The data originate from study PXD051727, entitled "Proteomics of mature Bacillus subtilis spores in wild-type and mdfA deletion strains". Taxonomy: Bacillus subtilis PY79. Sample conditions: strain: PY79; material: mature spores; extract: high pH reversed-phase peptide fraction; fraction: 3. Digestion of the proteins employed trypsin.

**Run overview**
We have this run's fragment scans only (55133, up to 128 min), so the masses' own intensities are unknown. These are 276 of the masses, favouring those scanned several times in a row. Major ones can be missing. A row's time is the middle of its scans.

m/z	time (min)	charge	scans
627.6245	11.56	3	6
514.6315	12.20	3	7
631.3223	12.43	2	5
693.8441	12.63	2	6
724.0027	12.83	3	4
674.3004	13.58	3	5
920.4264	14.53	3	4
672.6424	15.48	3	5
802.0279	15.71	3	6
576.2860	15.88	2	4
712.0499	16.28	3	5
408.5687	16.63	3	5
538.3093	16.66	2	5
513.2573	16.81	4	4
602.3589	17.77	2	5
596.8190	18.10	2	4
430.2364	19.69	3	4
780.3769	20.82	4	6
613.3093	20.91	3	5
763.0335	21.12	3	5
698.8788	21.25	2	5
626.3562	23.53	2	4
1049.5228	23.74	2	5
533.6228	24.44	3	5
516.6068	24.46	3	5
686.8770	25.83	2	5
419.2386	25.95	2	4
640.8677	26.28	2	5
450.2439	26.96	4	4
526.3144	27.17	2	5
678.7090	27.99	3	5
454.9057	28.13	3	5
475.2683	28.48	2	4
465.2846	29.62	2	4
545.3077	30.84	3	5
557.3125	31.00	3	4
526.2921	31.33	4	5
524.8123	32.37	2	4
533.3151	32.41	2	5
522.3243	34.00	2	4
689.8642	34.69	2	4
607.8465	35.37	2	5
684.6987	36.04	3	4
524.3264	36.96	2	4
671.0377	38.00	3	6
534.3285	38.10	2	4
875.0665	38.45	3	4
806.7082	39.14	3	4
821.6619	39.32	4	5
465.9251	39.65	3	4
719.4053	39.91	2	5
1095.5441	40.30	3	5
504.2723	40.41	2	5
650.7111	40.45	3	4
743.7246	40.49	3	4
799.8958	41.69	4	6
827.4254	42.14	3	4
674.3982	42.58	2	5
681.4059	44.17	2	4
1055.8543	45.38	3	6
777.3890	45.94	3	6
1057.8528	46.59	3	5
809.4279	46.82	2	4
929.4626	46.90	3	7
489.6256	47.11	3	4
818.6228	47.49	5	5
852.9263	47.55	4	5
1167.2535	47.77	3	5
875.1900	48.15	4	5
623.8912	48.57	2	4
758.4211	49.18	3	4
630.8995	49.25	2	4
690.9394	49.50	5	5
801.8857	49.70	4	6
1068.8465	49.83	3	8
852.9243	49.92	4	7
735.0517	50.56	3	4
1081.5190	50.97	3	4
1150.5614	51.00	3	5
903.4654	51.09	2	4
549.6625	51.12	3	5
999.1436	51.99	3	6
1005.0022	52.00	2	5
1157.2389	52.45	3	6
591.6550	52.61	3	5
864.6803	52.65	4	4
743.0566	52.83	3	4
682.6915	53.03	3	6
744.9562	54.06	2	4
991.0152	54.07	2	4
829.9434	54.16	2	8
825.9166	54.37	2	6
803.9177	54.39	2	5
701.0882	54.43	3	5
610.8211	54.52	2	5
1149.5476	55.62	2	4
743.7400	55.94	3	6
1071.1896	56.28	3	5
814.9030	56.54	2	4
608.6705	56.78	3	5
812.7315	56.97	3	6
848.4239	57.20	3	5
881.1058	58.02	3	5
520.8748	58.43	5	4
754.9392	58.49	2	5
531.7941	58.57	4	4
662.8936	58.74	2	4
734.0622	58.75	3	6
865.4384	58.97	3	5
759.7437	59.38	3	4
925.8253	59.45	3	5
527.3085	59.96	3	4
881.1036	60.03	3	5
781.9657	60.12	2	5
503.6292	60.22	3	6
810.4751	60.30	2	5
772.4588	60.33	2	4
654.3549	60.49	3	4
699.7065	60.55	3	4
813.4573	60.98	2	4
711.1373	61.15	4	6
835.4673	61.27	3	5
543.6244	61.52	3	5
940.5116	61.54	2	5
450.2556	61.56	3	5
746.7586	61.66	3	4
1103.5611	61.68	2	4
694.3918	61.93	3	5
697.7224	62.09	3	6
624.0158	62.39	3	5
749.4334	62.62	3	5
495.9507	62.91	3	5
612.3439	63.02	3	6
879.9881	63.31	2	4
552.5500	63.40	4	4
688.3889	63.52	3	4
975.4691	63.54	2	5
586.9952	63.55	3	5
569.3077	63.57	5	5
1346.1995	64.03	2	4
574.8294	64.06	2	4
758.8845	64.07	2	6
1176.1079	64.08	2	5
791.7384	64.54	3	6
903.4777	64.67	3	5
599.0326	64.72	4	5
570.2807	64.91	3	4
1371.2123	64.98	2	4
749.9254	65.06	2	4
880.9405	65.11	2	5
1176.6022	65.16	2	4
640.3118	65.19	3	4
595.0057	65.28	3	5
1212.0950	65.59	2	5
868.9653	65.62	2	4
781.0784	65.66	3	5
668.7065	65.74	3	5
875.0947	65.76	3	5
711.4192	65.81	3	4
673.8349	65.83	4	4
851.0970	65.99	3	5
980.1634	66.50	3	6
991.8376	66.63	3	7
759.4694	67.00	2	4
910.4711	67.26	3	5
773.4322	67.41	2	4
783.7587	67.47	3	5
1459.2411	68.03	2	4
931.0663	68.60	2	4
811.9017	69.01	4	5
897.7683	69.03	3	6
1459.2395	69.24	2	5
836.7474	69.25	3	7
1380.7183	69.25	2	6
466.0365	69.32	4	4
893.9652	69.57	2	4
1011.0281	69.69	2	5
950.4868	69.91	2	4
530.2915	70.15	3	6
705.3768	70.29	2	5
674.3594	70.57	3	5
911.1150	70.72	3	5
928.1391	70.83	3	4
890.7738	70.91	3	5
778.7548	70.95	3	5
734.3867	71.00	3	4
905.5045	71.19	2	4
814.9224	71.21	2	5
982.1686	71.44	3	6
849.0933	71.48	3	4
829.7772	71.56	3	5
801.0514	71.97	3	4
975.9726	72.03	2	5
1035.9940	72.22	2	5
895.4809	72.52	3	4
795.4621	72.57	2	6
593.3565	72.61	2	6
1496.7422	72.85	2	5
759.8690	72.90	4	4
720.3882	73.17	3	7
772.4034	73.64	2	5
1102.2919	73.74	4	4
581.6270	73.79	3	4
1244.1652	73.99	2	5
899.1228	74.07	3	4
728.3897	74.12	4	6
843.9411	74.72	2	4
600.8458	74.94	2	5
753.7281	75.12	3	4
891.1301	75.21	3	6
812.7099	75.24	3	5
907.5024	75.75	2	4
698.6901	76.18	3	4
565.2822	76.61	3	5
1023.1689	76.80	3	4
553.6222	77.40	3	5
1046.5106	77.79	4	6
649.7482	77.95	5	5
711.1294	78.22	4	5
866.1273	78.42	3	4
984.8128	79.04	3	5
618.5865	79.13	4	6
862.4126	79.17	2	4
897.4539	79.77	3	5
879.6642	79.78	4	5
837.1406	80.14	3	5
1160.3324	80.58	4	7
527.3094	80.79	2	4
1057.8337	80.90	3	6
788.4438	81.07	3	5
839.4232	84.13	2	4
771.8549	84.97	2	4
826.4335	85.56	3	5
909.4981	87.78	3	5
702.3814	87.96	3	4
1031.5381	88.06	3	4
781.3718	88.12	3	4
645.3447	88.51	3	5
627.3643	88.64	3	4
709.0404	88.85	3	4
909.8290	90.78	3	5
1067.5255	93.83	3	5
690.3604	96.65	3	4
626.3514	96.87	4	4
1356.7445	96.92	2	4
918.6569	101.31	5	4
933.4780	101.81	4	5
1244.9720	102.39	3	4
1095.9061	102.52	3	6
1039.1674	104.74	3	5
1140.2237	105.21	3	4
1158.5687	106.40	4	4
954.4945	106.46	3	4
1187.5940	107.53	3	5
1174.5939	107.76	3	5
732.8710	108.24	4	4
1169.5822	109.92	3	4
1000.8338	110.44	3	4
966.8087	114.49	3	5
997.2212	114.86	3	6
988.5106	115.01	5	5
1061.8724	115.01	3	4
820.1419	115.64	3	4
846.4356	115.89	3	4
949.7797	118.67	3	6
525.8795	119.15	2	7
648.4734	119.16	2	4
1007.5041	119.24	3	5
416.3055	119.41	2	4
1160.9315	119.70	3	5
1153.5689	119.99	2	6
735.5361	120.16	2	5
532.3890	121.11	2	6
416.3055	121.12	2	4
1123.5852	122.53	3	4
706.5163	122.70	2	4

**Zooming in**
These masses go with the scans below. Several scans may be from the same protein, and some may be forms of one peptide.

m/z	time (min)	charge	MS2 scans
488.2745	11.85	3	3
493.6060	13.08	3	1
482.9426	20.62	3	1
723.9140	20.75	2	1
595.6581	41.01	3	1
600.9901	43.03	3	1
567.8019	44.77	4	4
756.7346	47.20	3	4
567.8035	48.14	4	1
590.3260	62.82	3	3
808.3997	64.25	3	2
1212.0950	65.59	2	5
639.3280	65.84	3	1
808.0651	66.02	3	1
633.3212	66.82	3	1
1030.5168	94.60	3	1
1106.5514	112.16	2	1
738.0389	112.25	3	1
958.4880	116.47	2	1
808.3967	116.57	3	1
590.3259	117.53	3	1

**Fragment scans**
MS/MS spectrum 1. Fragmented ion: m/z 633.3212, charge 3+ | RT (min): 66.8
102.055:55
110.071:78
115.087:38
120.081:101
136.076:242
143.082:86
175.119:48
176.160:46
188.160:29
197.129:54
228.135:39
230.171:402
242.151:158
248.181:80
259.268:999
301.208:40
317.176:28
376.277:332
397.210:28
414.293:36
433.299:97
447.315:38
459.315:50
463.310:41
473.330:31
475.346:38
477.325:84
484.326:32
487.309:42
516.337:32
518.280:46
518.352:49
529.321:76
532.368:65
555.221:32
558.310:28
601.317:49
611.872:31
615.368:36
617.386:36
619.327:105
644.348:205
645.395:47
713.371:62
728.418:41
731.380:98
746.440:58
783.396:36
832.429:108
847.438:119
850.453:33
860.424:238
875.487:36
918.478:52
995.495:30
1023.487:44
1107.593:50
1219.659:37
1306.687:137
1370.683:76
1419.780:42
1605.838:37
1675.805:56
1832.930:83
Assigned peaks: 376.28 = y1, 459.32 = y2, 645.40 = y3, 746.44 = y4, 875.49 = y5, 301.21 = b1, 414.29 = b2, 529.32 = b3, 644.35 = b4, 731.38 = b5, 860.42 = b6, 1023.49 = b7, 713.37 = b5-H2O, 832.43 = a6, 995.50 = a7, 102.06 = E immonium, 136.08 = Y immonium, 230.17 = tag ion
Candidate peptides: {"[+229.1629]-ALDDSEYETWT[-18.0106]K[+229.1629]": "low, 50%", "[+229.1629]-ALDDSEYET[-18.0106]WTK[+229.1629]": "very low, 30%"}
The fragments leave the site open.
Protein: Spore coat protein S (cotS, P46914), if the peptide is right

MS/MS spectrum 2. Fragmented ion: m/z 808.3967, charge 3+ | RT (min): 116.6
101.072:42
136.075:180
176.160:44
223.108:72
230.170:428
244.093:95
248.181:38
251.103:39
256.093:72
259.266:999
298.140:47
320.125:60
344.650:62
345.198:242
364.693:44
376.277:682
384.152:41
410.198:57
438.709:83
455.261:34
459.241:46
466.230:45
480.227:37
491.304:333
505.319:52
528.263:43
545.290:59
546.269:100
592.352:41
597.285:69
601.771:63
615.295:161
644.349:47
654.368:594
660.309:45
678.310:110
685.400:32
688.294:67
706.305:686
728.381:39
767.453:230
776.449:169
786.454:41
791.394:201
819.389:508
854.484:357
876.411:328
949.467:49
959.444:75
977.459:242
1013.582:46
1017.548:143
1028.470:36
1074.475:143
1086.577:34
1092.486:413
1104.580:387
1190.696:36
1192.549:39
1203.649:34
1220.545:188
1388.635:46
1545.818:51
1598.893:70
Assigned peaks: 376.28 = y1, 491.30 = y2, 654.37 = y3, 767.45 = y4, 854.48 = y5, 1017.55 = y6, 1104.58 = y7, 1203.65 = y8, 345.20 = b1, 459.24 = b3, 546.27 = b4, 706.31 = b5, 819.39 = b6, 876.41 = b7, 977.46 = b8, 1092.49 = b9, 1220.55 = b10, 1086.58 = y7-H2O, 528.26 = b4-H2O, 688.29 = b5-H2O, 959.44 = b8-H2O, 1074.48 = b9-H2O, 1388.64 = b12-H2O, 678.31 = a5, 791.39 = a6, 949.47 = a8, 1192.55 = a10, 223.11 = int(SY-CO), 244.09 = int(DQ), 251.10 = int(SY), 101.07 = Q immonium, 136.08 = Y immonium, 230.17 = tag ion
Candidate peptides: {"[+229.1629]-N[+0.9840]GGSC[+57.0215]LGTDQVSYSLYDK[+229.1629]": "very high, 99%"}
Protein: Spore coat protein S (cotS, P46914)

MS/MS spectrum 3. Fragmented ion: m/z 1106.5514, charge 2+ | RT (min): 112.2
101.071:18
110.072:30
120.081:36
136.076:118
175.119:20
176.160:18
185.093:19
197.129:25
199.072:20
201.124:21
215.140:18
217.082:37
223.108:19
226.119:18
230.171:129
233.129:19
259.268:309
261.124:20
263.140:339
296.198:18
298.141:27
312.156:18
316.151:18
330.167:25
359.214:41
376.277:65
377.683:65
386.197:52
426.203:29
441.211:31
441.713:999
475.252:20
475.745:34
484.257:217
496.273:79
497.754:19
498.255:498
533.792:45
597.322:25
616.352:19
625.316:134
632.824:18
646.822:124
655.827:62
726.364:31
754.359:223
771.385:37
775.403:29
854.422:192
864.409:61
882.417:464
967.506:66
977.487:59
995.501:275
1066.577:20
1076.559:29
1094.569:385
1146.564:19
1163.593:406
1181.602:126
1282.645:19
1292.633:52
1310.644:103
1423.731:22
Assigned peaks: 263.14 = y2, 426.20 = y3, 359.21 = b1, 496.27 = b2, 625.32 = b3, 754.36 = b4, 882.42 = b5, 995.50 = b6, 1094.57 = b7, 1181.60 = b8, 1310.64 = b9, 655.83 = b9²⁺, 1423.73 = b10, 864.41 = b5-H2O, 977.49 = b6-H2O, 1076.56 = b7-H2O, 1163.59 = b8-H2O, 1292.63 = b9-H2O, 646.82 = b9-H2O²⁺, 597.32 = a3, 726.36 = a4, 854.42 = a5, 967.51 = a6, 1066.58 = a7, 1282.65 = a9, 199.07 = int(SE-H2O), 201.12 = int(LS), 217.08 = int(SE), 233.13 = int(YP-CO), 261.12 = int(YP), 298.14 = int(VSE-H2O), 312.16 = int(SEI-H2O), 316.15 = int(VSE), 330.17 = int(SEI), 101.07 = Q immonium, 110.07 = H immonium, 120.08 = F immonium, 136.08 = Y immonium, 230.17 = tag ion
Candidate peptides: {"[+229.1629]-EHEEQIVSEILSYYPF": "very high, 99%"}
Protein: Spore coat protein S (cotS, P46914)

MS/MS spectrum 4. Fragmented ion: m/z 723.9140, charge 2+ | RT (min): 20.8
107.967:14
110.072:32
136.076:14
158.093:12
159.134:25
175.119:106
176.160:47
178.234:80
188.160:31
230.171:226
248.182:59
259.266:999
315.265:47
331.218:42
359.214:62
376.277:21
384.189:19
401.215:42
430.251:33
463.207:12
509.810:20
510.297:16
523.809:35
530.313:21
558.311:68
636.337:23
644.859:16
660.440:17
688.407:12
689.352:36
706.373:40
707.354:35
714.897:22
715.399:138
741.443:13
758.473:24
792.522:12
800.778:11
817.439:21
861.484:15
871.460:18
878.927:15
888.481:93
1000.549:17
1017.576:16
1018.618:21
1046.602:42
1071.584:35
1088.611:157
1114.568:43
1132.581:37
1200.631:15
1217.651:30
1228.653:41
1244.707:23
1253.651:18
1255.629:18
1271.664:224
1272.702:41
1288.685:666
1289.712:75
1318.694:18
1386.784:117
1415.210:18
Assigned peaks: 175.12 = y1, 401.22 = y3, 758.47 = y4, 1017.58 = y6, 1088.61 = y7, 359.21 = b1, 430.25 = b2, 558.31 = b3, 689.35 = b4, 1046.60 = b5, 523.81 = b5²⁺, 1272.70 = b7, 158.09 = y1-NH3, 384.19 = y3-NH3, 741.44 = y4-NH3, 1000.55 = y6-NH3, 1071.58 = y7-NH3, 331.22 = a1, 530.31 = a3, 1018.62 = a5, 1244.71 = a7, 715.40 = parent-NH3²⁺, 688.41 = int(AQMK[+229.1629]), 230.17 = tag ion
Candidate peptides: {"[+229.1629]-EAQMK[+229.1629]PER": "very high, 99%"}
Protein: Spore coat protein S (cotS, P46914)

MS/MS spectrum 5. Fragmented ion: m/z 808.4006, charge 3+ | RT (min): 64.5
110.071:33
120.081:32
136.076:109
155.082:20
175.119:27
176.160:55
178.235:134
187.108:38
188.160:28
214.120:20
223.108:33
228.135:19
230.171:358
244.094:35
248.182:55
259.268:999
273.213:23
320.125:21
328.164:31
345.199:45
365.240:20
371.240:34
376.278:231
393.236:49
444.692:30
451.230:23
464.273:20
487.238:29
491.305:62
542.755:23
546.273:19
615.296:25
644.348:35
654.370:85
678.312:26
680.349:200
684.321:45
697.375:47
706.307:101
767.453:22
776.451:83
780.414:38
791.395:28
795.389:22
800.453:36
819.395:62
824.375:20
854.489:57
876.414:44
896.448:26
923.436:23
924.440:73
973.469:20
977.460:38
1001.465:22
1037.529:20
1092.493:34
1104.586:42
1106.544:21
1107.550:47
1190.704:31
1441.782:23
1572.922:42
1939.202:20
Same precursor as scan 2, but 52 min earlier. Shared peaks include that scan's b8, b9, y1, y2, y3, y4, y5 and y7.
Assigned peaks: 376.28 = y1, 491.31 = y2, 654.37 = y3, 767.45 = y4, 854.49 = y5, 1104.59 = y7, 345.20 = b1, 546.27 = b4, 706.31 = b5, 819.40 = b6, 876.41 = b7, 977.46 = b8, 1092.49 = b9, 678.31 = a5, 791.40 = a6, 136.08 = Y immonium, 230.17 = tag ion
Candidate peptides: {"[+229.1629]-N[+0.9840]GGSC[+57.0215]LGTDQVSYSLYDK[+229.1629]": "very high, 99%"}
Protein: Spore coat protein S (cotS, P46914)

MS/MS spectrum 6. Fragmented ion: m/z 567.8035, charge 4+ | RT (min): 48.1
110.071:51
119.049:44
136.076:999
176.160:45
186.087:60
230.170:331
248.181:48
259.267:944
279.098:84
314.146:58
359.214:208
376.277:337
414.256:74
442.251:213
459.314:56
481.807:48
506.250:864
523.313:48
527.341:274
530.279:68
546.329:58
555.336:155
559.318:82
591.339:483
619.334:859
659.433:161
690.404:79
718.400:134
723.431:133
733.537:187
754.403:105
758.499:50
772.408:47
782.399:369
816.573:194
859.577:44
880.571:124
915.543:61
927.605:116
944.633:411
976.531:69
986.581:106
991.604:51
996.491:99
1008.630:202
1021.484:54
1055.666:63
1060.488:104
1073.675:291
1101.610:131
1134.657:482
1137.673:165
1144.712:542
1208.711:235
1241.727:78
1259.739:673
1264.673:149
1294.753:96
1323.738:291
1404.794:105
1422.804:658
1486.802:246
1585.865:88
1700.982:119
Assigned peaks: 376.28 = y1, 733.54 = y2, 880.57 = y3, 1008.63 = y4, 1137.67 = y5, 1208.71 = y6, 1323.74 = y7, 1486.80 = y8, 359.21 = b1, 506.25 = b2, 619.33 = b3, 782.40 = b4, 1060.49 = b6, 816.57 = y3-CH4SO, 944.63 = y4-CH4SO, 991.60 = y4-NH3, 1073.68 = y5-CH4SO, 1144.71 = y6-CH4SO, 1259.74 = y7-CH4SO, 1422.80 = y8-CH4SO, 1585.87 = y9-CH4SO, 442.25 = b2-CH4SO, 555.34 = b3-CH4SO, 718.40 = b4-CH4SO, 996.49 = b6-CH4SO, 591.34 = a3, 754.40 = a4, 279.10 = int(YD), 136.08 = Y immonium, 230.17 = tag ion
Candidate peptides: {"[+229.1629]-EM[+15.9949]IYYDAEQM[+15.9949]K[+229.1629]K[+229.1629]": "very high, 99%"}
Protein: Spore coat protein S (cotS, P46914)

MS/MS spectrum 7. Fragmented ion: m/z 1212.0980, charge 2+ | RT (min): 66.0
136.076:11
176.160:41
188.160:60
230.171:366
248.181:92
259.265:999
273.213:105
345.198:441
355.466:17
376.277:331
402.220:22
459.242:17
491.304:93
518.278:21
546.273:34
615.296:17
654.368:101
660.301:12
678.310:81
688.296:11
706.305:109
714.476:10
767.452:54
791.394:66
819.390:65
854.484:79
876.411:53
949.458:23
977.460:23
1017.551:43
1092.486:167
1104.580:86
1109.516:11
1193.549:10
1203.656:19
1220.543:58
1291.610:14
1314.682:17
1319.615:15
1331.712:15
The same neutral mass as scan 5, at another charge. Recurring here: scan 5's b8, b9, y1, y2, y3, y4, y5 and y7.
Assigned peaks: 376.28 = y1, 491.30 = y2, 654.37 = y3, 767.45 = y4, 854.48 = y5, 1017.55 = y6, 1104.58 = y7, 1203.66 = y8, 1331.71 = y9, 345.20 = b1, 402.22 = b2, 459.24 = b3, 546.27 = b4, 706.31 = b5, 819.39 = b6, 876.41 = b7, 977.46 = b8, 1092.49 = b9, 1220.54 = b10, 1319.62 = b11, 1314.68 = y9-NH3, 688.30 = b5-H2O, 518.28 = a4, 678.31 = a5, 791.39 = a6, 949.46 = a8, 136.08 = Y immonium, 230.17 = tag ion
Candidate peptides: {"[+229.1629]-N[+0.9840]GGSC[+57.0215]LGTDQVSYSLYDK[+229.1629]": "very high, 99%"}
Protein: Spore coat protein S (cotS, P46914)

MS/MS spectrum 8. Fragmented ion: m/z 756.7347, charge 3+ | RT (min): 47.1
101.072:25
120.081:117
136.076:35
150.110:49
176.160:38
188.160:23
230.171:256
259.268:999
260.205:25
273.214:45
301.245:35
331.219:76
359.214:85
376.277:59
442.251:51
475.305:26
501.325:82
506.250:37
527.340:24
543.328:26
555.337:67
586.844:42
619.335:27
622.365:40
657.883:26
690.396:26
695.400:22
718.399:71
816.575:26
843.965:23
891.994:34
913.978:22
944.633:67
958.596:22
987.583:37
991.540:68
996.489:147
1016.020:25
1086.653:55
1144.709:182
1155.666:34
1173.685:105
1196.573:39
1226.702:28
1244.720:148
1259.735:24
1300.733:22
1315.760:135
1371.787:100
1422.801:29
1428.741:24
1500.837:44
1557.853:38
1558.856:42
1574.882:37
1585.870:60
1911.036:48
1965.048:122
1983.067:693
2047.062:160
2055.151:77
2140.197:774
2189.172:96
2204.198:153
The same neutral mass as scan 6, in a different charge state. The peaks in common include scan 6's b1, b2, b3 and y1.
Assigned peaks: 376.28 = y1, 359.21 = b1, 506.25 = b2, 619.34 = b3, 816.58 = y3-CH4SO, 944.63 = y4-CH4SO, 1144.71 = y6-CH4SO, 1259.74 = y7-CH4SO, 1422.80 = y8-CH4SO, 1585.87 = y9-CH4SO, 442.25 = b2-CH4SO, 555.34 = b3-CH4SO, 718.40 = b4-CH4SO, 996.49 = b6-CH4SO, 1196.57 = b8-CH4SO, 331.22 = a1, 101.07 = Q immonium, 136.08 = Y immonium, 230.17 = tag ion
Candidate peptides: {"[+229.1629]-EM[+15.9949]IYYDAEQM[+15.9949]K[+229.1629]K[+229.1629]": "high, 90%"}
Protein: Spore coat protein S (cotS, P46914)

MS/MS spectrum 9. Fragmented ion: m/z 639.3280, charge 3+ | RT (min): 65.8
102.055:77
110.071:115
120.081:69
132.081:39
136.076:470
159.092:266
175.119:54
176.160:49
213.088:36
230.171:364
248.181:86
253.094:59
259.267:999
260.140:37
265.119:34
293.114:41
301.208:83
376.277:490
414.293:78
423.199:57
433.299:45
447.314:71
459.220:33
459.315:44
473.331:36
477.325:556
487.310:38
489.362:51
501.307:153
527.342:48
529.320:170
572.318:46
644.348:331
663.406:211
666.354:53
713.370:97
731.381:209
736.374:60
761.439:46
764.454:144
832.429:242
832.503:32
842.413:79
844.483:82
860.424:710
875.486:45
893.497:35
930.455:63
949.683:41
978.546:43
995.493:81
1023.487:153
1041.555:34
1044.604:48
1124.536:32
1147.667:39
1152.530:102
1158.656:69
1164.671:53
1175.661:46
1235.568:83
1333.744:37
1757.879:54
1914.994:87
Assigned peaks: 376.28 = y1, 477.33 = y2, 663.41 = y3, 764.45 = y4, 893.50 = y5, 301.21 = b1, 414.29 = b2, 529.32 = b3, 644.35 = b4, 731.38 = b5, 860.42 = b6, 1023.49 = b7, 1152.53 = b8, 459.32 = y2-H2O, 875.49 = y5-H2O, 713.37 = b5-H2O, 842.41 = b6-H2O, 1235.57 = b9-H2O, 832.43 = a6, 995.49 = a7, 1124.54 = a8, 265.12 = int(EY-CO), 293.11 = int(EY), 102.06 = E immonium, 136.08 = Y immonium, 159.09 = W immonium, 230.17 = tag ion
Candidate peptides: {"[+229.1629]-ALDDSEYETWTK[+229.1629]": "very high, 99%"}
Protein: Spore coat protein S (cotS, P46914)

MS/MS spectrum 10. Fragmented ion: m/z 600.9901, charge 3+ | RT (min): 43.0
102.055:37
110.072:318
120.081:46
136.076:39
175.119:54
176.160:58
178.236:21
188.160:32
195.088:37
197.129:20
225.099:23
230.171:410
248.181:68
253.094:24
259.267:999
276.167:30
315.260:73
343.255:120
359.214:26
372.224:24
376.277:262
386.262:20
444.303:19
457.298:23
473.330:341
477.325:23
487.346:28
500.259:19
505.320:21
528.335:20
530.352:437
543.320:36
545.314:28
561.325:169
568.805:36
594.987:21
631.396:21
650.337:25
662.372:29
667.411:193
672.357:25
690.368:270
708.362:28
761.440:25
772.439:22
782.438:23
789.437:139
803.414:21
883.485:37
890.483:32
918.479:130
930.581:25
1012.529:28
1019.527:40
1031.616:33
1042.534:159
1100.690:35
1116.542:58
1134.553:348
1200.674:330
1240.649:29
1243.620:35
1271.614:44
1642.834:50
Assigned peaks: 376.28 = y1, 473.33 = y2, 530.35 = y3, 667.41 = y4, 782.44 = y5, 883.49 = y6, 1012.53 = y7, 1240.65 = y9, 343.26 = b1, 561.33 = b2, 690.37 = b3, 789.44 = b4, 918.48 = b5, 1019.53 = b6, 1134.55 = b7, 1271.61 = b8, 543.32 = b2-H2O, 672.36 = b3-H2O, 1116.54 = b7-H2O, 315.26 = a1, 662.37 = a3, 761.44 = a4, 890.48 = a5, 1243.62 = a8, 594.99 = parent-H2O³⁺, 195.09 = int(HG), 225.10 = int(DH-CO), 253.09 = int(DH), 102.06 = E immonium, 110.07 = H immonium, 230.17 = tag ion
Candidate peptides: {"[+229.1629]-IW[+31.9898]EVETDHGPK[+229.1629]": "high, 90%"}
Protein: Spore coat protein S (cotS, P46914)

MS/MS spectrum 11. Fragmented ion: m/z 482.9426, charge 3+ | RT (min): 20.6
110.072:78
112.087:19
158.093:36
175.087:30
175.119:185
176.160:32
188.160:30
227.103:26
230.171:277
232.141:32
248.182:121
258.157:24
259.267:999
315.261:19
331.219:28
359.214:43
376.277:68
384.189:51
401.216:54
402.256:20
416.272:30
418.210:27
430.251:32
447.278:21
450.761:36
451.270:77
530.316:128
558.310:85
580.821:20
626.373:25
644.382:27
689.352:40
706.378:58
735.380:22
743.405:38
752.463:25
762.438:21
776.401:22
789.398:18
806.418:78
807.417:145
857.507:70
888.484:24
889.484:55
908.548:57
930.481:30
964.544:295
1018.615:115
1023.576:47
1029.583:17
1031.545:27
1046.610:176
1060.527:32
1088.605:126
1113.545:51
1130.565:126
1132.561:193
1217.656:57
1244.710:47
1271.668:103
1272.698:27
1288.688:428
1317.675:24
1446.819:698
The same neutral mass as scan 4, at another charge and at about the same time. Shared peaks include that scan's b2, b3, b4, b5, b7, y1, y3 and y7.
Assigned peaks: 175.12 = y1, 401.22 = y3, 1088.61 = y7, 359.21 = b1, 430.25 = b2, 558.31 = b3, 689.35 = b4, 1046.61 = b5, 1272.70 = b7, 158.09 = y1-NH3, 384.19 = y3-NH3, 1029.58 = b5-NH3, 331.22 = a1, 402.26 = a2, 530.32 = a3, 1018.62 = a5, 1244.71 = a7, 1446.82 = parent, 112.09 = R-NH3 immonium, 230.17 = tag ion
Candidate peptides: {"[+229.1629]-EAQMK[+229.1629]PER": "very high, 99%"}
Protein: Spore coat protein S (cotS, P46914)

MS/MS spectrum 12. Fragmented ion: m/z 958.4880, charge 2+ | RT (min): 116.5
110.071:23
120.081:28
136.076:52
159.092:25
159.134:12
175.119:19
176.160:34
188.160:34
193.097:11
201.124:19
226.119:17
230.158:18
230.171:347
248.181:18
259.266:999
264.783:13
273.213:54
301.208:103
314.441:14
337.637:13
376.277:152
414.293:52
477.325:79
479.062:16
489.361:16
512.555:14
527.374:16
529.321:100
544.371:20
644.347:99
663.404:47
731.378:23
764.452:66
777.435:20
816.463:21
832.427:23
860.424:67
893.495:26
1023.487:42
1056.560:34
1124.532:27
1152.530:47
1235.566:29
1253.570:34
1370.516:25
The same neutral mass as scan 9, at another charge, but 51 min later. Shared peaks include that scan's b6, b7, b8, y1, y2, y3, y4 and y5.
Assigned peaks: 376.28 = y1, 477.33 = y2, 663.40 = y3, 764.45 = y4, 893.50 = y5, 1056.56 = y6, 301.21 = b1, 414.29 = b2, 529.32 = b3, 644.35 = b4, 731.38 = b5, 860.42 = b6, 1023.49 = b7, 1152.53 = b8, 1253.57 = b9, 1235.57 = b9-H2O, 273.21 = a1, 832.43 = a6, 1124.53 = a8, 136.08 = Y immonium, 159.09 = W immonium, 230.17 = tag ion
Candidate peptides: {"[+229.1629]-ALDDSEYETWTK[+229.1629]": "very high, 99%"}
Protein: Spore coat protein S (cotS, P46914)

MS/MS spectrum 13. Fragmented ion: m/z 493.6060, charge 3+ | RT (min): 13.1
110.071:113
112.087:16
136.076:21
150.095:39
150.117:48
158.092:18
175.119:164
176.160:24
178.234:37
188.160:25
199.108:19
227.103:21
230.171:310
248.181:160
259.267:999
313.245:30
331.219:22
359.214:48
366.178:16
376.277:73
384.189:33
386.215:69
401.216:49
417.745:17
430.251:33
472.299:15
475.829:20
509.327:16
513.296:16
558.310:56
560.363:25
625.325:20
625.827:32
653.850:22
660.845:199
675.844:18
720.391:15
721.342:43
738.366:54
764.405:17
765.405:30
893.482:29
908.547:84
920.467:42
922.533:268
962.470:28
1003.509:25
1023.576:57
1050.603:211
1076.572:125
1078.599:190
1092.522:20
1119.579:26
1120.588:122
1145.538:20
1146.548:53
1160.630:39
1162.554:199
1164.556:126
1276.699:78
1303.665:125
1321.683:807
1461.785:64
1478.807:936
Assigned peaks: 175.12 = y1, 401.22 = y3, 359.21 = b1, 430.25 = b2, 558.31 = b3, 721.34 = b4, 1078.60 = b5, 158.09 = y1-NH3, 384.19 = y3-NH3, 331.22 = a1, 1050.60 = a5, 1478.81 = parent, 112.09 = R-NH3 immonium, 230.17 = tag ion
Candidate peptides: {"[+229.1629]-EAQM[+31.9898]K[+229.1629]PER": "low, 40%"}
Protein: Spore coat protein S (cotS, P46914), if the peptide is right

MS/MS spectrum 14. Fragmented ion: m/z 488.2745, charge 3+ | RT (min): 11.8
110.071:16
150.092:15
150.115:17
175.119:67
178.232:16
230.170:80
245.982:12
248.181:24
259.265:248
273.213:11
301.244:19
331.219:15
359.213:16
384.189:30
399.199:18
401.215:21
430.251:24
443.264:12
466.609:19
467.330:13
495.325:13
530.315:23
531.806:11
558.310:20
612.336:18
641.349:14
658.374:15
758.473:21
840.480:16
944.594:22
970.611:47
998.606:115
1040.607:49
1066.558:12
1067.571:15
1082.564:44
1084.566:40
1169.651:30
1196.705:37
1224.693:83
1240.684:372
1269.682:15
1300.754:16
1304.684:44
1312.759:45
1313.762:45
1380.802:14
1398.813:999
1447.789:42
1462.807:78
Compared with scan 4, this peptide measures about 15.99 Da heavier. Recurring here: scan 4's b1, b2, b3, y1, y3 and y4. Shifted by that mass, divided by the ion's charge: that scan's b5²⁺ to 531.81.
Assigned peaks: 175.12 = y1, 401.22 = y3, 758.47 = y4, 359.21 = b1, 430.25 = b2, 558.31 = b3, 531.81 = b5²⁺, 384.19 = y3-NH3, 1040.61 = y7-CH4SO, 641.35 = b4-CH4SO, 998.61 = b5-CH4SO, 1224.69 = b7-CH4SO, 331.22 = a1, 530.32 = a3, 1462.81 = parent, 230.17 = tag ion
Candidate peptides: {"[+229.1629]-EAQM[+15.9949]K[+229.1629]PER": "high, 90%"}
Protein: Spore coat protein S (cotS, P46914)

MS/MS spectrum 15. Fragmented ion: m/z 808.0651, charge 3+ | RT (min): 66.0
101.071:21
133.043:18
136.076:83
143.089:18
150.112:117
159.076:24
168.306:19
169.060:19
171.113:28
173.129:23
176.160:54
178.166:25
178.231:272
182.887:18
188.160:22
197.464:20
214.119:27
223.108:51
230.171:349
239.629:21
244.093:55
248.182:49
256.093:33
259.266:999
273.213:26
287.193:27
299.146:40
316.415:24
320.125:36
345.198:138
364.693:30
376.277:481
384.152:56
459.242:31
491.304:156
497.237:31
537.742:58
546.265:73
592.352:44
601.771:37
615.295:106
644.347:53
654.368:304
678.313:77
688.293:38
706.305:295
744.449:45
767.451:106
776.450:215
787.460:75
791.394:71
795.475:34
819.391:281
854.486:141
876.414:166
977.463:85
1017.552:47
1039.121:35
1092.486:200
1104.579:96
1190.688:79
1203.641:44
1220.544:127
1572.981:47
Relative to scan 2, this peptide measures about 0.99 Da lighter. Recurring here: that scan's y1, y2, y3, y4, y5, y6, y7 and y8.
Assigned peaks: 376.28 = y1, 491.30 = y2, 654.37 = y3, 767.45 = y4, 854.49 = y5, 1017.55 = y6, 1104.58 = y7, 1203.64 = y8, 688.29 = b5-NH3, 101.07 = Q immonium, 133.04 = C(cam) immonium, 136.08 = Y immonium, 230.17 = tag ion
Candidate peptides: {"[+229.1629]-NGGSC[+57.0215]LGTDQVSYSLYDK[+229.1629]": "high, 90%"}
Protein: Spore coat protein S (cotS, P46914)

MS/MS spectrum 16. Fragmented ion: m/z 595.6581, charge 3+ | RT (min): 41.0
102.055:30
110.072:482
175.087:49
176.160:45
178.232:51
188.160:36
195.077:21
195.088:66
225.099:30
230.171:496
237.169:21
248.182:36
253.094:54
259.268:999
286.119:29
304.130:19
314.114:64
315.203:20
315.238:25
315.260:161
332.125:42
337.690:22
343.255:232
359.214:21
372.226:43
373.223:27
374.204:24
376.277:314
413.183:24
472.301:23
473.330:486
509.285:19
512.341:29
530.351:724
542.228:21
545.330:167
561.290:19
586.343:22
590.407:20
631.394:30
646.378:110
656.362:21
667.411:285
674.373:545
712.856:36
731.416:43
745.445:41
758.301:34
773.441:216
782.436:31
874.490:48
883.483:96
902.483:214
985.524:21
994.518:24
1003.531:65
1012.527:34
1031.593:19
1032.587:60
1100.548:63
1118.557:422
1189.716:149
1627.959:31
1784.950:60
Compared with scan 10, this peptide measures about 16.00 Da lighter. Recurring here: scan 10's b1, y1, y2, y3, y4, y5, y6 and y7. Moved by the same mass: that scan's b2 to 545.33, b3 to 674.37, b4 to 773.44, b5 to 902.48, b6 to 1003.53.
Assigned peaks: 376.28 = y1, 473.33 = y2, 237.17 = y2²⁺, 530.35 = y3, 667.41 = y4, 782.44 = y5, 883.48 = y6, 1012.53 = y7, 343.26 = b1, 545.33 = b2, 674.37 = b3, 773.44 = b4, 902.48 = b5, 1003.53 = b6, 1118.56 = b7, 512.34 = y3-H2O, 994.52 = y7-H2O, 712.86 = y10-H2O²⁺, 656.36 = b3-H2O, 985.52 = b6-H2O, 1100.55 = b7-H2O, 315.26 = a1, 646.38 = a3, 745.45 = a4, 874.49 = a5, 195.09 = int(HG), 225.10 = int(DH-CO), 253.09 = int(DH), 304.13 = int(W[+15.9949]E-CO), 314.11 = int(W[+15.9949]E-H2O), 332.13 = int(W[+15.9949]E), 102.06 = E immonium, 110.07 = H immonium, 230.17 = tag ion
Candidate peptides: {"[+229.1629]-IW[+15.9949]EVETDHGPK[+229.1629]": "high, 90%"}
Protein: Spore coat protein S (cotS, P46914)

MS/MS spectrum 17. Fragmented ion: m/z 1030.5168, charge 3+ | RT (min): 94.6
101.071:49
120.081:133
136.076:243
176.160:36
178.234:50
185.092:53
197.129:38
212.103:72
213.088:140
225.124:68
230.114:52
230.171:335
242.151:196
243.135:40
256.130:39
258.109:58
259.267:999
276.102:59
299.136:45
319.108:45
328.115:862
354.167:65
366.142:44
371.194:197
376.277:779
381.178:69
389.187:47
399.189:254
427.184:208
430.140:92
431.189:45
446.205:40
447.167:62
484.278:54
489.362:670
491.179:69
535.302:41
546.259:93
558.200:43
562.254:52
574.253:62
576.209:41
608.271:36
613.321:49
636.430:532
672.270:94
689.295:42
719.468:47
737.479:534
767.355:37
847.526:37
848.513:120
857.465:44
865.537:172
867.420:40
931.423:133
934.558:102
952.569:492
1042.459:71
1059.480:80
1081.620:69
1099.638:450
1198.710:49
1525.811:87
Assigned peaks: 376.28 = y1, 489.36 = y2, 636.43 = y3, 737.48 = y4, 865.54 = y5, 952.57 = y6, 1099.64 = y7, 1198.71 = y8, 1525.81 = y11, 242.15 = b2, 371.19 = b3, 484.28 = b4, 613.32 = b5, 931.42 = b8, 1059.48 = b9, 719.47 = y4-H2O, 847.53 = y5-H2O, 848.51 = y5-NH3, 934.56 = y6-H2O, 1081.62 = y7-H2O, 225.12 = b2-NH3, 354.17 = b3-NH3, 767.36 = b7-NH3, 867.42 = b8-CH4SO, 1042.46 = b9-NH3, 185.09 = int(PD-CO), 212.10 = int(QT-H2O), 213.09 = int(PD), 230.11 = int(QT), 243.14 = int(EL), 258.11 = int(QE), 276.10 = int(M[+15.9949]Q), 319.11 = int(GNM[+15.9949]), 328.12 = int(PDD), 389.19 = int(M[+15.9949]QI), 427.18 = int(PDDV), 447.17 = int(GNM[+15.9949]Q), 491.18 = int(YPDD), 574.25 = int(PDDVF), 101.07 = Q immonium, 120.08 = F immonium, 136.08 = Y immonium, 230.17 = tag ion
Candidate peptides: {"LQELEGNM[+15.9949]QIAASYPDDVFSQTFLK[+229.1629]": "very high, 99%"}
Protein: Spore coat protein S (cotS, P46914)

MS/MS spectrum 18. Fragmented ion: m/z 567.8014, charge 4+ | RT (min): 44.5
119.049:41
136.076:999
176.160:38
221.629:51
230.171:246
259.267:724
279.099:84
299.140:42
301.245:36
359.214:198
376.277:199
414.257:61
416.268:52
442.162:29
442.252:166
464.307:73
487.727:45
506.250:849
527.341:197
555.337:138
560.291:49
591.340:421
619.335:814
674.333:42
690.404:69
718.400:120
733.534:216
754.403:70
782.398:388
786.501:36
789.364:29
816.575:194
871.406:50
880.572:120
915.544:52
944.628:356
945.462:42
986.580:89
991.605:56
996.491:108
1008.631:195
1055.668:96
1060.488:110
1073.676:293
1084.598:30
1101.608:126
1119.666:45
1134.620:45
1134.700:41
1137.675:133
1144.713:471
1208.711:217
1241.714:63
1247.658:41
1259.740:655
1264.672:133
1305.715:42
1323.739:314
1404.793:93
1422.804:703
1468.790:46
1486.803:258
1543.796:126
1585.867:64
Same neutral mass as scan 8, at another charge, but 3 min earlier. The peaks in common include that scan's b1, b2, b3 and y1.
Assigned peaks: 376.28 = y1, 733.53 = y2, 880.57 = y3, 1008.63 = y4, 1137.68 = y5, 1208.71 = y6, 1323.74 = y7, 1486.80 = y8, 359.21 = b1, 506.25 = b2, 619.34 = b3, 782.40 = b4, 945.46 = b5, 1060.49 = b6, 816.58 = y3-CH4SO, 944.63 = y4-CH4SO, 991.61 = y4-NH3, 1073.68 = y5-CH4SO, 1119.67 = y5-H2O, 1144.71 = y6-CH4SO, 1259.74 = y7-CH4SO, 1422.80 = y8-CH4SO, 1468.79 = y8-H2O, 1585.87 = y9-CH4SO, 442.25 = b2-CH4SO, 555.34 = b3-CH4SO, 718.40 = b4-CH4SO, 996.49 = b6-CH4SO, 591.34 = a3, 754.40 = a4, 279.10 = int(YD), 442.16 = int(YYD), 136.08 = Y immonium, 230.17 = tag ion
Candidate peptides: {"[+229.1629]-EM[+15.9949]IYYDAEQM[+15.9949]K[+229.1629]K[+229.1629]": "very high, 99%"}
Protein: Spore coat protein S (cotS, P46914)

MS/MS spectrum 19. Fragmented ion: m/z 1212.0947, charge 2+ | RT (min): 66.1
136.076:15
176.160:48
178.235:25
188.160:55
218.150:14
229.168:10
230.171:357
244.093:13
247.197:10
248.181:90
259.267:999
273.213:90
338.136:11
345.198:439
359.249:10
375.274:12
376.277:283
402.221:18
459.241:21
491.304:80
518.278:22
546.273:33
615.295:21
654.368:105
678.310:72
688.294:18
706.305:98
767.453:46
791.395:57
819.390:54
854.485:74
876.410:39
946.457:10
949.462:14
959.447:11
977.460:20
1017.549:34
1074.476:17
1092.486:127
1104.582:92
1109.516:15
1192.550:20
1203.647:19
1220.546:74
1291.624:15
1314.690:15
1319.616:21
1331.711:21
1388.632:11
The same neutral mass as scan 5, in a different charge state, but 2 min later. Shared peaks include that scan's b8, b9, y1, y2, y3, y4, y5 and y7.
Assigned peaks: 376.28 = y1, 491.30 = y2, 654.37 = y3, 767.45 = y4, 854.49 = y5, 1017.55 = y6, 1104.58 = y7, 1203.65 = y8, 1331.71 = y9, 345.20 = b1, 402.22 = b2, 459.24 = b3, 546.27 = b4, 706.31 = b5, 819.39 = b6, 876.41 = b7, 977.46 = b8, 1092.49 = b9, 1220.55 = b10, 1319.62 = b11, 359.25 = y1-NH3, 1314.69 = y9-NH3, 688.29 = b5-H2O, 959.45 = b8-H2O, 1074.48 = b9-H2O, 1388.63 = b12-H2O, 518.28 = a4, 678.31 = a5, 791.40 = a6, 949.46 = a8, 1192.55 = a10, 1291.62 = a11, 244.09 = int(DQ), 338.14 = int(SYS), 136.08 = Y immonium, 230.17 = tag ion
Candidate peptides: {"[+229.1629]-N[+0.9840]GGSC[+57.0215]LGTDQVSYSLYDK[+229.1629]": "very high, 99%"}
Protein: Spore coat protein S (cotS, P46914)

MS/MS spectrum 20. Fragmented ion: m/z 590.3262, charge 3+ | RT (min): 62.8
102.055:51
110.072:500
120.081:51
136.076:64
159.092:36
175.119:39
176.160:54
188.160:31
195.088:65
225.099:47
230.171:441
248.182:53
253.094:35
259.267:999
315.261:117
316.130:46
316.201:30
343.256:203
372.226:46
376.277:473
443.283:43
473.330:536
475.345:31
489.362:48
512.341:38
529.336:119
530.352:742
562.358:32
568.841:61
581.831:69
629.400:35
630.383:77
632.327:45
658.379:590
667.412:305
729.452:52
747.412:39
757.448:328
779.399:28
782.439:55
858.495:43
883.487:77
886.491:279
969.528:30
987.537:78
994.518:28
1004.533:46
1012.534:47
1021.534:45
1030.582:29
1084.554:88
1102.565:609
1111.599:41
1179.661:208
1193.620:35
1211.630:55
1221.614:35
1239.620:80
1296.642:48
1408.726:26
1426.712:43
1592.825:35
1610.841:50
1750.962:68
Compared with scan 16, this peptide measures about 16.00 Da lighter. The peaks in common include that scan's b1, y1, y2, y3, y4, y5, y6 and y7. Shifted by that mass: that scan's b2 to 529.34, b3 to 658.38, b4 to 757.45, b5 to 886.49, b6 to 987.54.
Assigned peaks: 376.28 = y1, 473.33 = y2, 530.35 = y3, 667.41 = y4, 782.44 = y5, 883.49 = y6, 1012.53 = y7, 1111.60 = y8, 1426.71 = y10, 343.26 = b1, 529.34 = b2, 658.38 = b3, 757.45 = b4, 886.49 = b5, 987.54 = b6, 1102.57 = b7, 1239.62 = b8, 1296.64 = b9, 512.34 = y3-H2O, 994.52 = y7-H2O, 969.53 = b6-H2O, 1084.55 = b7-H2O, 1221.61 = b8-H2O, 315.26 = a1, 630.38 = a3, 729.45 = a4, 858.50 = a5, 1211.63 = a8, 195.09 = int(HG), 225.10 = int(DH-CO), 253.09 = int(DH), 316.13 = int(WE), 102.06 = E immonium, 110.07 = H immonium, 159.09 = W immonium, 230.17 = tag ion
Candidate peptides: {"[+229.1629]-IWEVETDHGPK[+229.1629]": "very high, 99%"}
Protein: Spore coat protein S (cotS, P46914)

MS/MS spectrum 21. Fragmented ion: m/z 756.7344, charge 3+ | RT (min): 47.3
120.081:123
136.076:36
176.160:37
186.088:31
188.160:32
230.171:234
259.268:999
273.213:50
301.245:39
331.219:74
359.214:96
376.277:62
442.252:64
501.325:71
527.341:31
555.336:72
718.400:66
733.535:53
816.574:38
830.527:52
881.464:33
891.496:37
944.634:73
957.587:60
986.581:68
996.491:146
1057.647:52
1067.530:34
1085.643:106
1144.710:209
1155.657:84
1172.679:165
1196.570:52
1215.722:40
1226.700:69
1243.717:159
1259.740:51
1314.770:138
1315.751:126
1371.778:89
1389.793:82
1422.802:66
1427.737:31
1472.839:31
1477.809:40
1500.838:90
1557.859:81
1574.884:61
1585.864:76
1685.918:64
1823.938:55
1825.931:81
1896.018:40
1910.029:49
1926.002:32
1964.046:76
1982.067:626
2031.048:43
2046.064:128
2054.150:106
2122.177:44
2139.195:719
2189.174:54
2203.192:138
The same neutral mass as scan 6, at another charge. Shared peaks include scan 6's b1, y1 and y2.
Assigned peaks: 376.28 = y1, 733.54 = y2, 359.21 = b1, 816.57 = y3-CH4SO, 944.63 = y4-CH4SO, 1144.71 = y6-CH4SO, 1259.74 = y7-CH4SO, 1422.80 = y8-CH4SO, 1585.86 = y9-CH4SO, 442.25 = b2-CH4SO, 555.34 = b3-CH4SO, 718.40 = b4-CH4SO, 881.46 = b5-CH4SO, 996.49 = b6-CH4SO, 1067.53 = b7-CH4SO, 1196.57 = b8-CH4SO, 331.22 = a1, 136.08 = Y immonium, 230.17 = tag ion
Candidate peptides: {"[+229.1629]-EM[+15.9949]IYYDAEQM[+15.9949]K[+229.1629]K[+229.1629]": "high, 90%"}
Protein: Spore coat protein S (cotS, P46914)

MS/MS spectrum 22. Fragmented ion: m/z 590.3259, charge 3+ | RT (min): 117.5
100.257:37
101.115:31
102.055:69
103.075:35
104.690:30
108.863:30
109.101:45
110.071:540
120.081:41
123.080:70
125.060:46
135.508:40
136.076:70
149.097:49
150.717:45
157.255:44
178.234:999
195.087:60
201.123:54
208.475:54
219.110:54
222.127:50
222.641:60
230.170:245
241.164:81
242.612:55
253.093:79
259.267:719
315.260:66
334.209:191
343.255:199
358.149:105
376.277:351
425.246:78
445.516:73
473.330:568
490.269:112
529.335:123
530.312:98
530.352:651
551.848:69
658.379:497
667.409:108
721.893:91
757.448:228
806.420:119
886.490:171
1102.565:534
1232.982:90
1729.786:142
Same precursor as scan 20, but 55 min later. The peaks in common include scan 20's b3, b4, b5, b7, y1, y2, y3 and y4.
Assigned peaks: 376.28 = y1, 473.33 = y2, 530.35 = y3, 667.41 = y4, 334.21 = y4²⁺, 343.26 = b1, 529.34 = b2, 658.38 = b3, 757.45 = b4, 886.49 = b5, 1102.57 = b7, 315.26 = a1, 195.09 = int(HG), 253.09 = int(DH), 102.06 = E immonium, 110.07 = H immonium, 230.17 = tag ion
Candidate peptides: {"[+229.1629]-IWEVETDHGPK[+229.1629]": "very high, 99%"}
Protein: Spore coat protein S (cotS, P46914)

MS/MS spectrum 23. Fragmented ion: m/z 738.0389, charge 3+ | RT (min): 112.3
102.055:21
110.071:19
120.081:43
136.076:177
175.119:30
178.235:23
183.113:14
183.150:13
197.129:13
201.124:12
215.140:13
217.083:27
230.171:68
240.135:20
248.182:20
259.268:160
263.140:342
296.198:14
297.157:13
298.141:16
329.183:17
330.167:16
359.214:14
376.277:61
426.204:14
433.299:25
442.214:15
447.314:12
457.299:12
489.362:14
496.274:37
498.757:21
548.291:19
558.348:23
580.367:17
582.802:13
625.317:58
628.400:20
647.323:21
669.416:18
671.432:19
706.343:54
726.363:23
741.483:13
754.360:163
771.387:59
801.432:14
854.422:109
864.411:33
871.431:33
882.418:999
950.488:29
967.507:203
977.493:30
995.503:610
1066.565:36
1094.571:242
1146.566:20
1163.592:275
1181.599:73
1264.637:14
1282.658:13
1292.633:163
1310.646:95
Same neutral mass as scan 3, in a different charge state and at about the same time. The peaks in common include scan 3's b4, b5, b6, b7, b8, b9, y2 and y3.
Assigned peaks: 263.14 = y2, 426.20 = y3, 359.21 = b1, 496.27 = b2, 625.32 = b3, 754.36 = b4, 882.42 = b5, 995.50 = b6, 1094.57 = b7, 1181.60 = b8, 1310.65 = b9, 864.41 = b5-H2O, 977.49 = b6-H2O, 1163.59 = b8-H2O, 1292.63 = b9-H2O, 726.36 = a4, 854.42 = a5, 967.51 = a6, 1282.66 = a9, 183.11 = int(LS-H2O), 201.12 = int(LS), 217.08 = int(SE), 330.17 = int(SEI), 102.06 = E immonium, 110.07 = H immonium, 120.08 = F immonium, 136.08 = Y immonium, 230.17 = tag ion
Candidate peptides: {"[+229.1629]-EHEEQIVSEILSYYPF": "very high, 99%"}
Protein: Spore coat protein S (cotS, P46914)

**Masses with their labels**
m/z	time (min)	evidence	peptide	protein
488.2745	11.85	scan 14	[+229.1629]-EAQM[+15.9949]K[+229.1629]PER	cotS
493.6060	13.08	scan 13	[+229.1629]-EAQM[+31.9898]K[+229.1629]PER (only a guess)	cotS, if the peptide is right
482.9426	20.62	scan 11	[+229.1629]-EAQMK[+229.1629]PER	cotS
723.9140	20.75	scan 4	[+229.1629]-EAQMK[+229.1629]PER	cotS
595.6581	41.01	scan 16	[+229.1629]-IW[+15.9949]EVETDHGPK[+229.1629]	cotS
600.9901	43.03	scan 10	[+229.1629]-IW[+31.9898]EVETDHGPK[+229.1629]	cotS
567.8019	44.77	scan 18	[+229.1629]-EM[+15.9949]IYYDAEQM[+15.9949]K[+229.1629]K[+229.1629]	cotS
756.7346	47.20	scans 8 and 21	[+229.1629]-EM[+15.9949]IYYDAEQM[+15.9949]K[+229.1629]K[+229.1629]	cotS
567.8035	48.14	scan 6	[+229.1629]-EM[+15.9949]IYYDAEQM[+15.9949]K[+229.1629]K[+229.1629]	cotS
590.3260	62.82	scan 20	[+229.1629]-IWEVETDHGPK[+229.1629]	cotS
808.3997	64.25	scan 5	[+229.1629]-N[+0.9840]GGSC[+57.0215]LGTDQVSYSLYDK[+229.1629]	cotS
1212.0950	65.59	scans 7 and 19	[+229.1629]-N[+0.9840]GGSC[+57.0215]LGTDQVSYSLYDK[+229.1629]	cotS
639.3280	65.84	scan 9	[+229.1629]-ALDDSEYETWTK[+229.1629]	cotS
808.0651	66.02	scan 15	[+229.1629]-NGGSC[+57.0215]LGTDQVSYSLYDK[+229.1629]	cotS
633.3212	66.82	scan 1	[+229.1629]-ALDDSEYETWT[-18.0106]K[+229.1629] (only a guess)	cotS, if the peptide is right
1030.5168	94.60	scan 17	LQELEGNM[+15.9949]QIAASYPDDVFSQTFLK[+229.1629]	cotS
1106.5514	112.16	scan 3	[+229.1629]-EHEEQIVSEILSYYPF	cotS
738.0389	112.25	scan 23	[+229.1629]-EHEEQIVSEILSYYPF	cotS
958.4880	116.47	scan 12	[+229.1629]-ALDDSEYETWTK[+229.1629]	cotS
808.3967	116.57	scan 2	[+229.1629]-N[+0.9840]GGSC[+57.0215]LGTDQVSYSLYDK[+229.1629]	cotS
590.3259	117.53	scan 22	[+229.1629]-IWEVETDHGPK[+229.1629]	cotS

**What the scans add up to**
- Scans 2, 3, 4, 5, 6, 7, 8, 9, 10, 11, 12, 14, 15, 16, 17, 18, 19, 20, 21, 22 and 23: 7 peptides of Spore coat protein S (cotS, P46914). These scans cover residues 5-20, 36-46, 50-57, 83-100, 105-116, 154-178 and 193-204 of its 351 residues. Scans 1 and 13 may belong here too.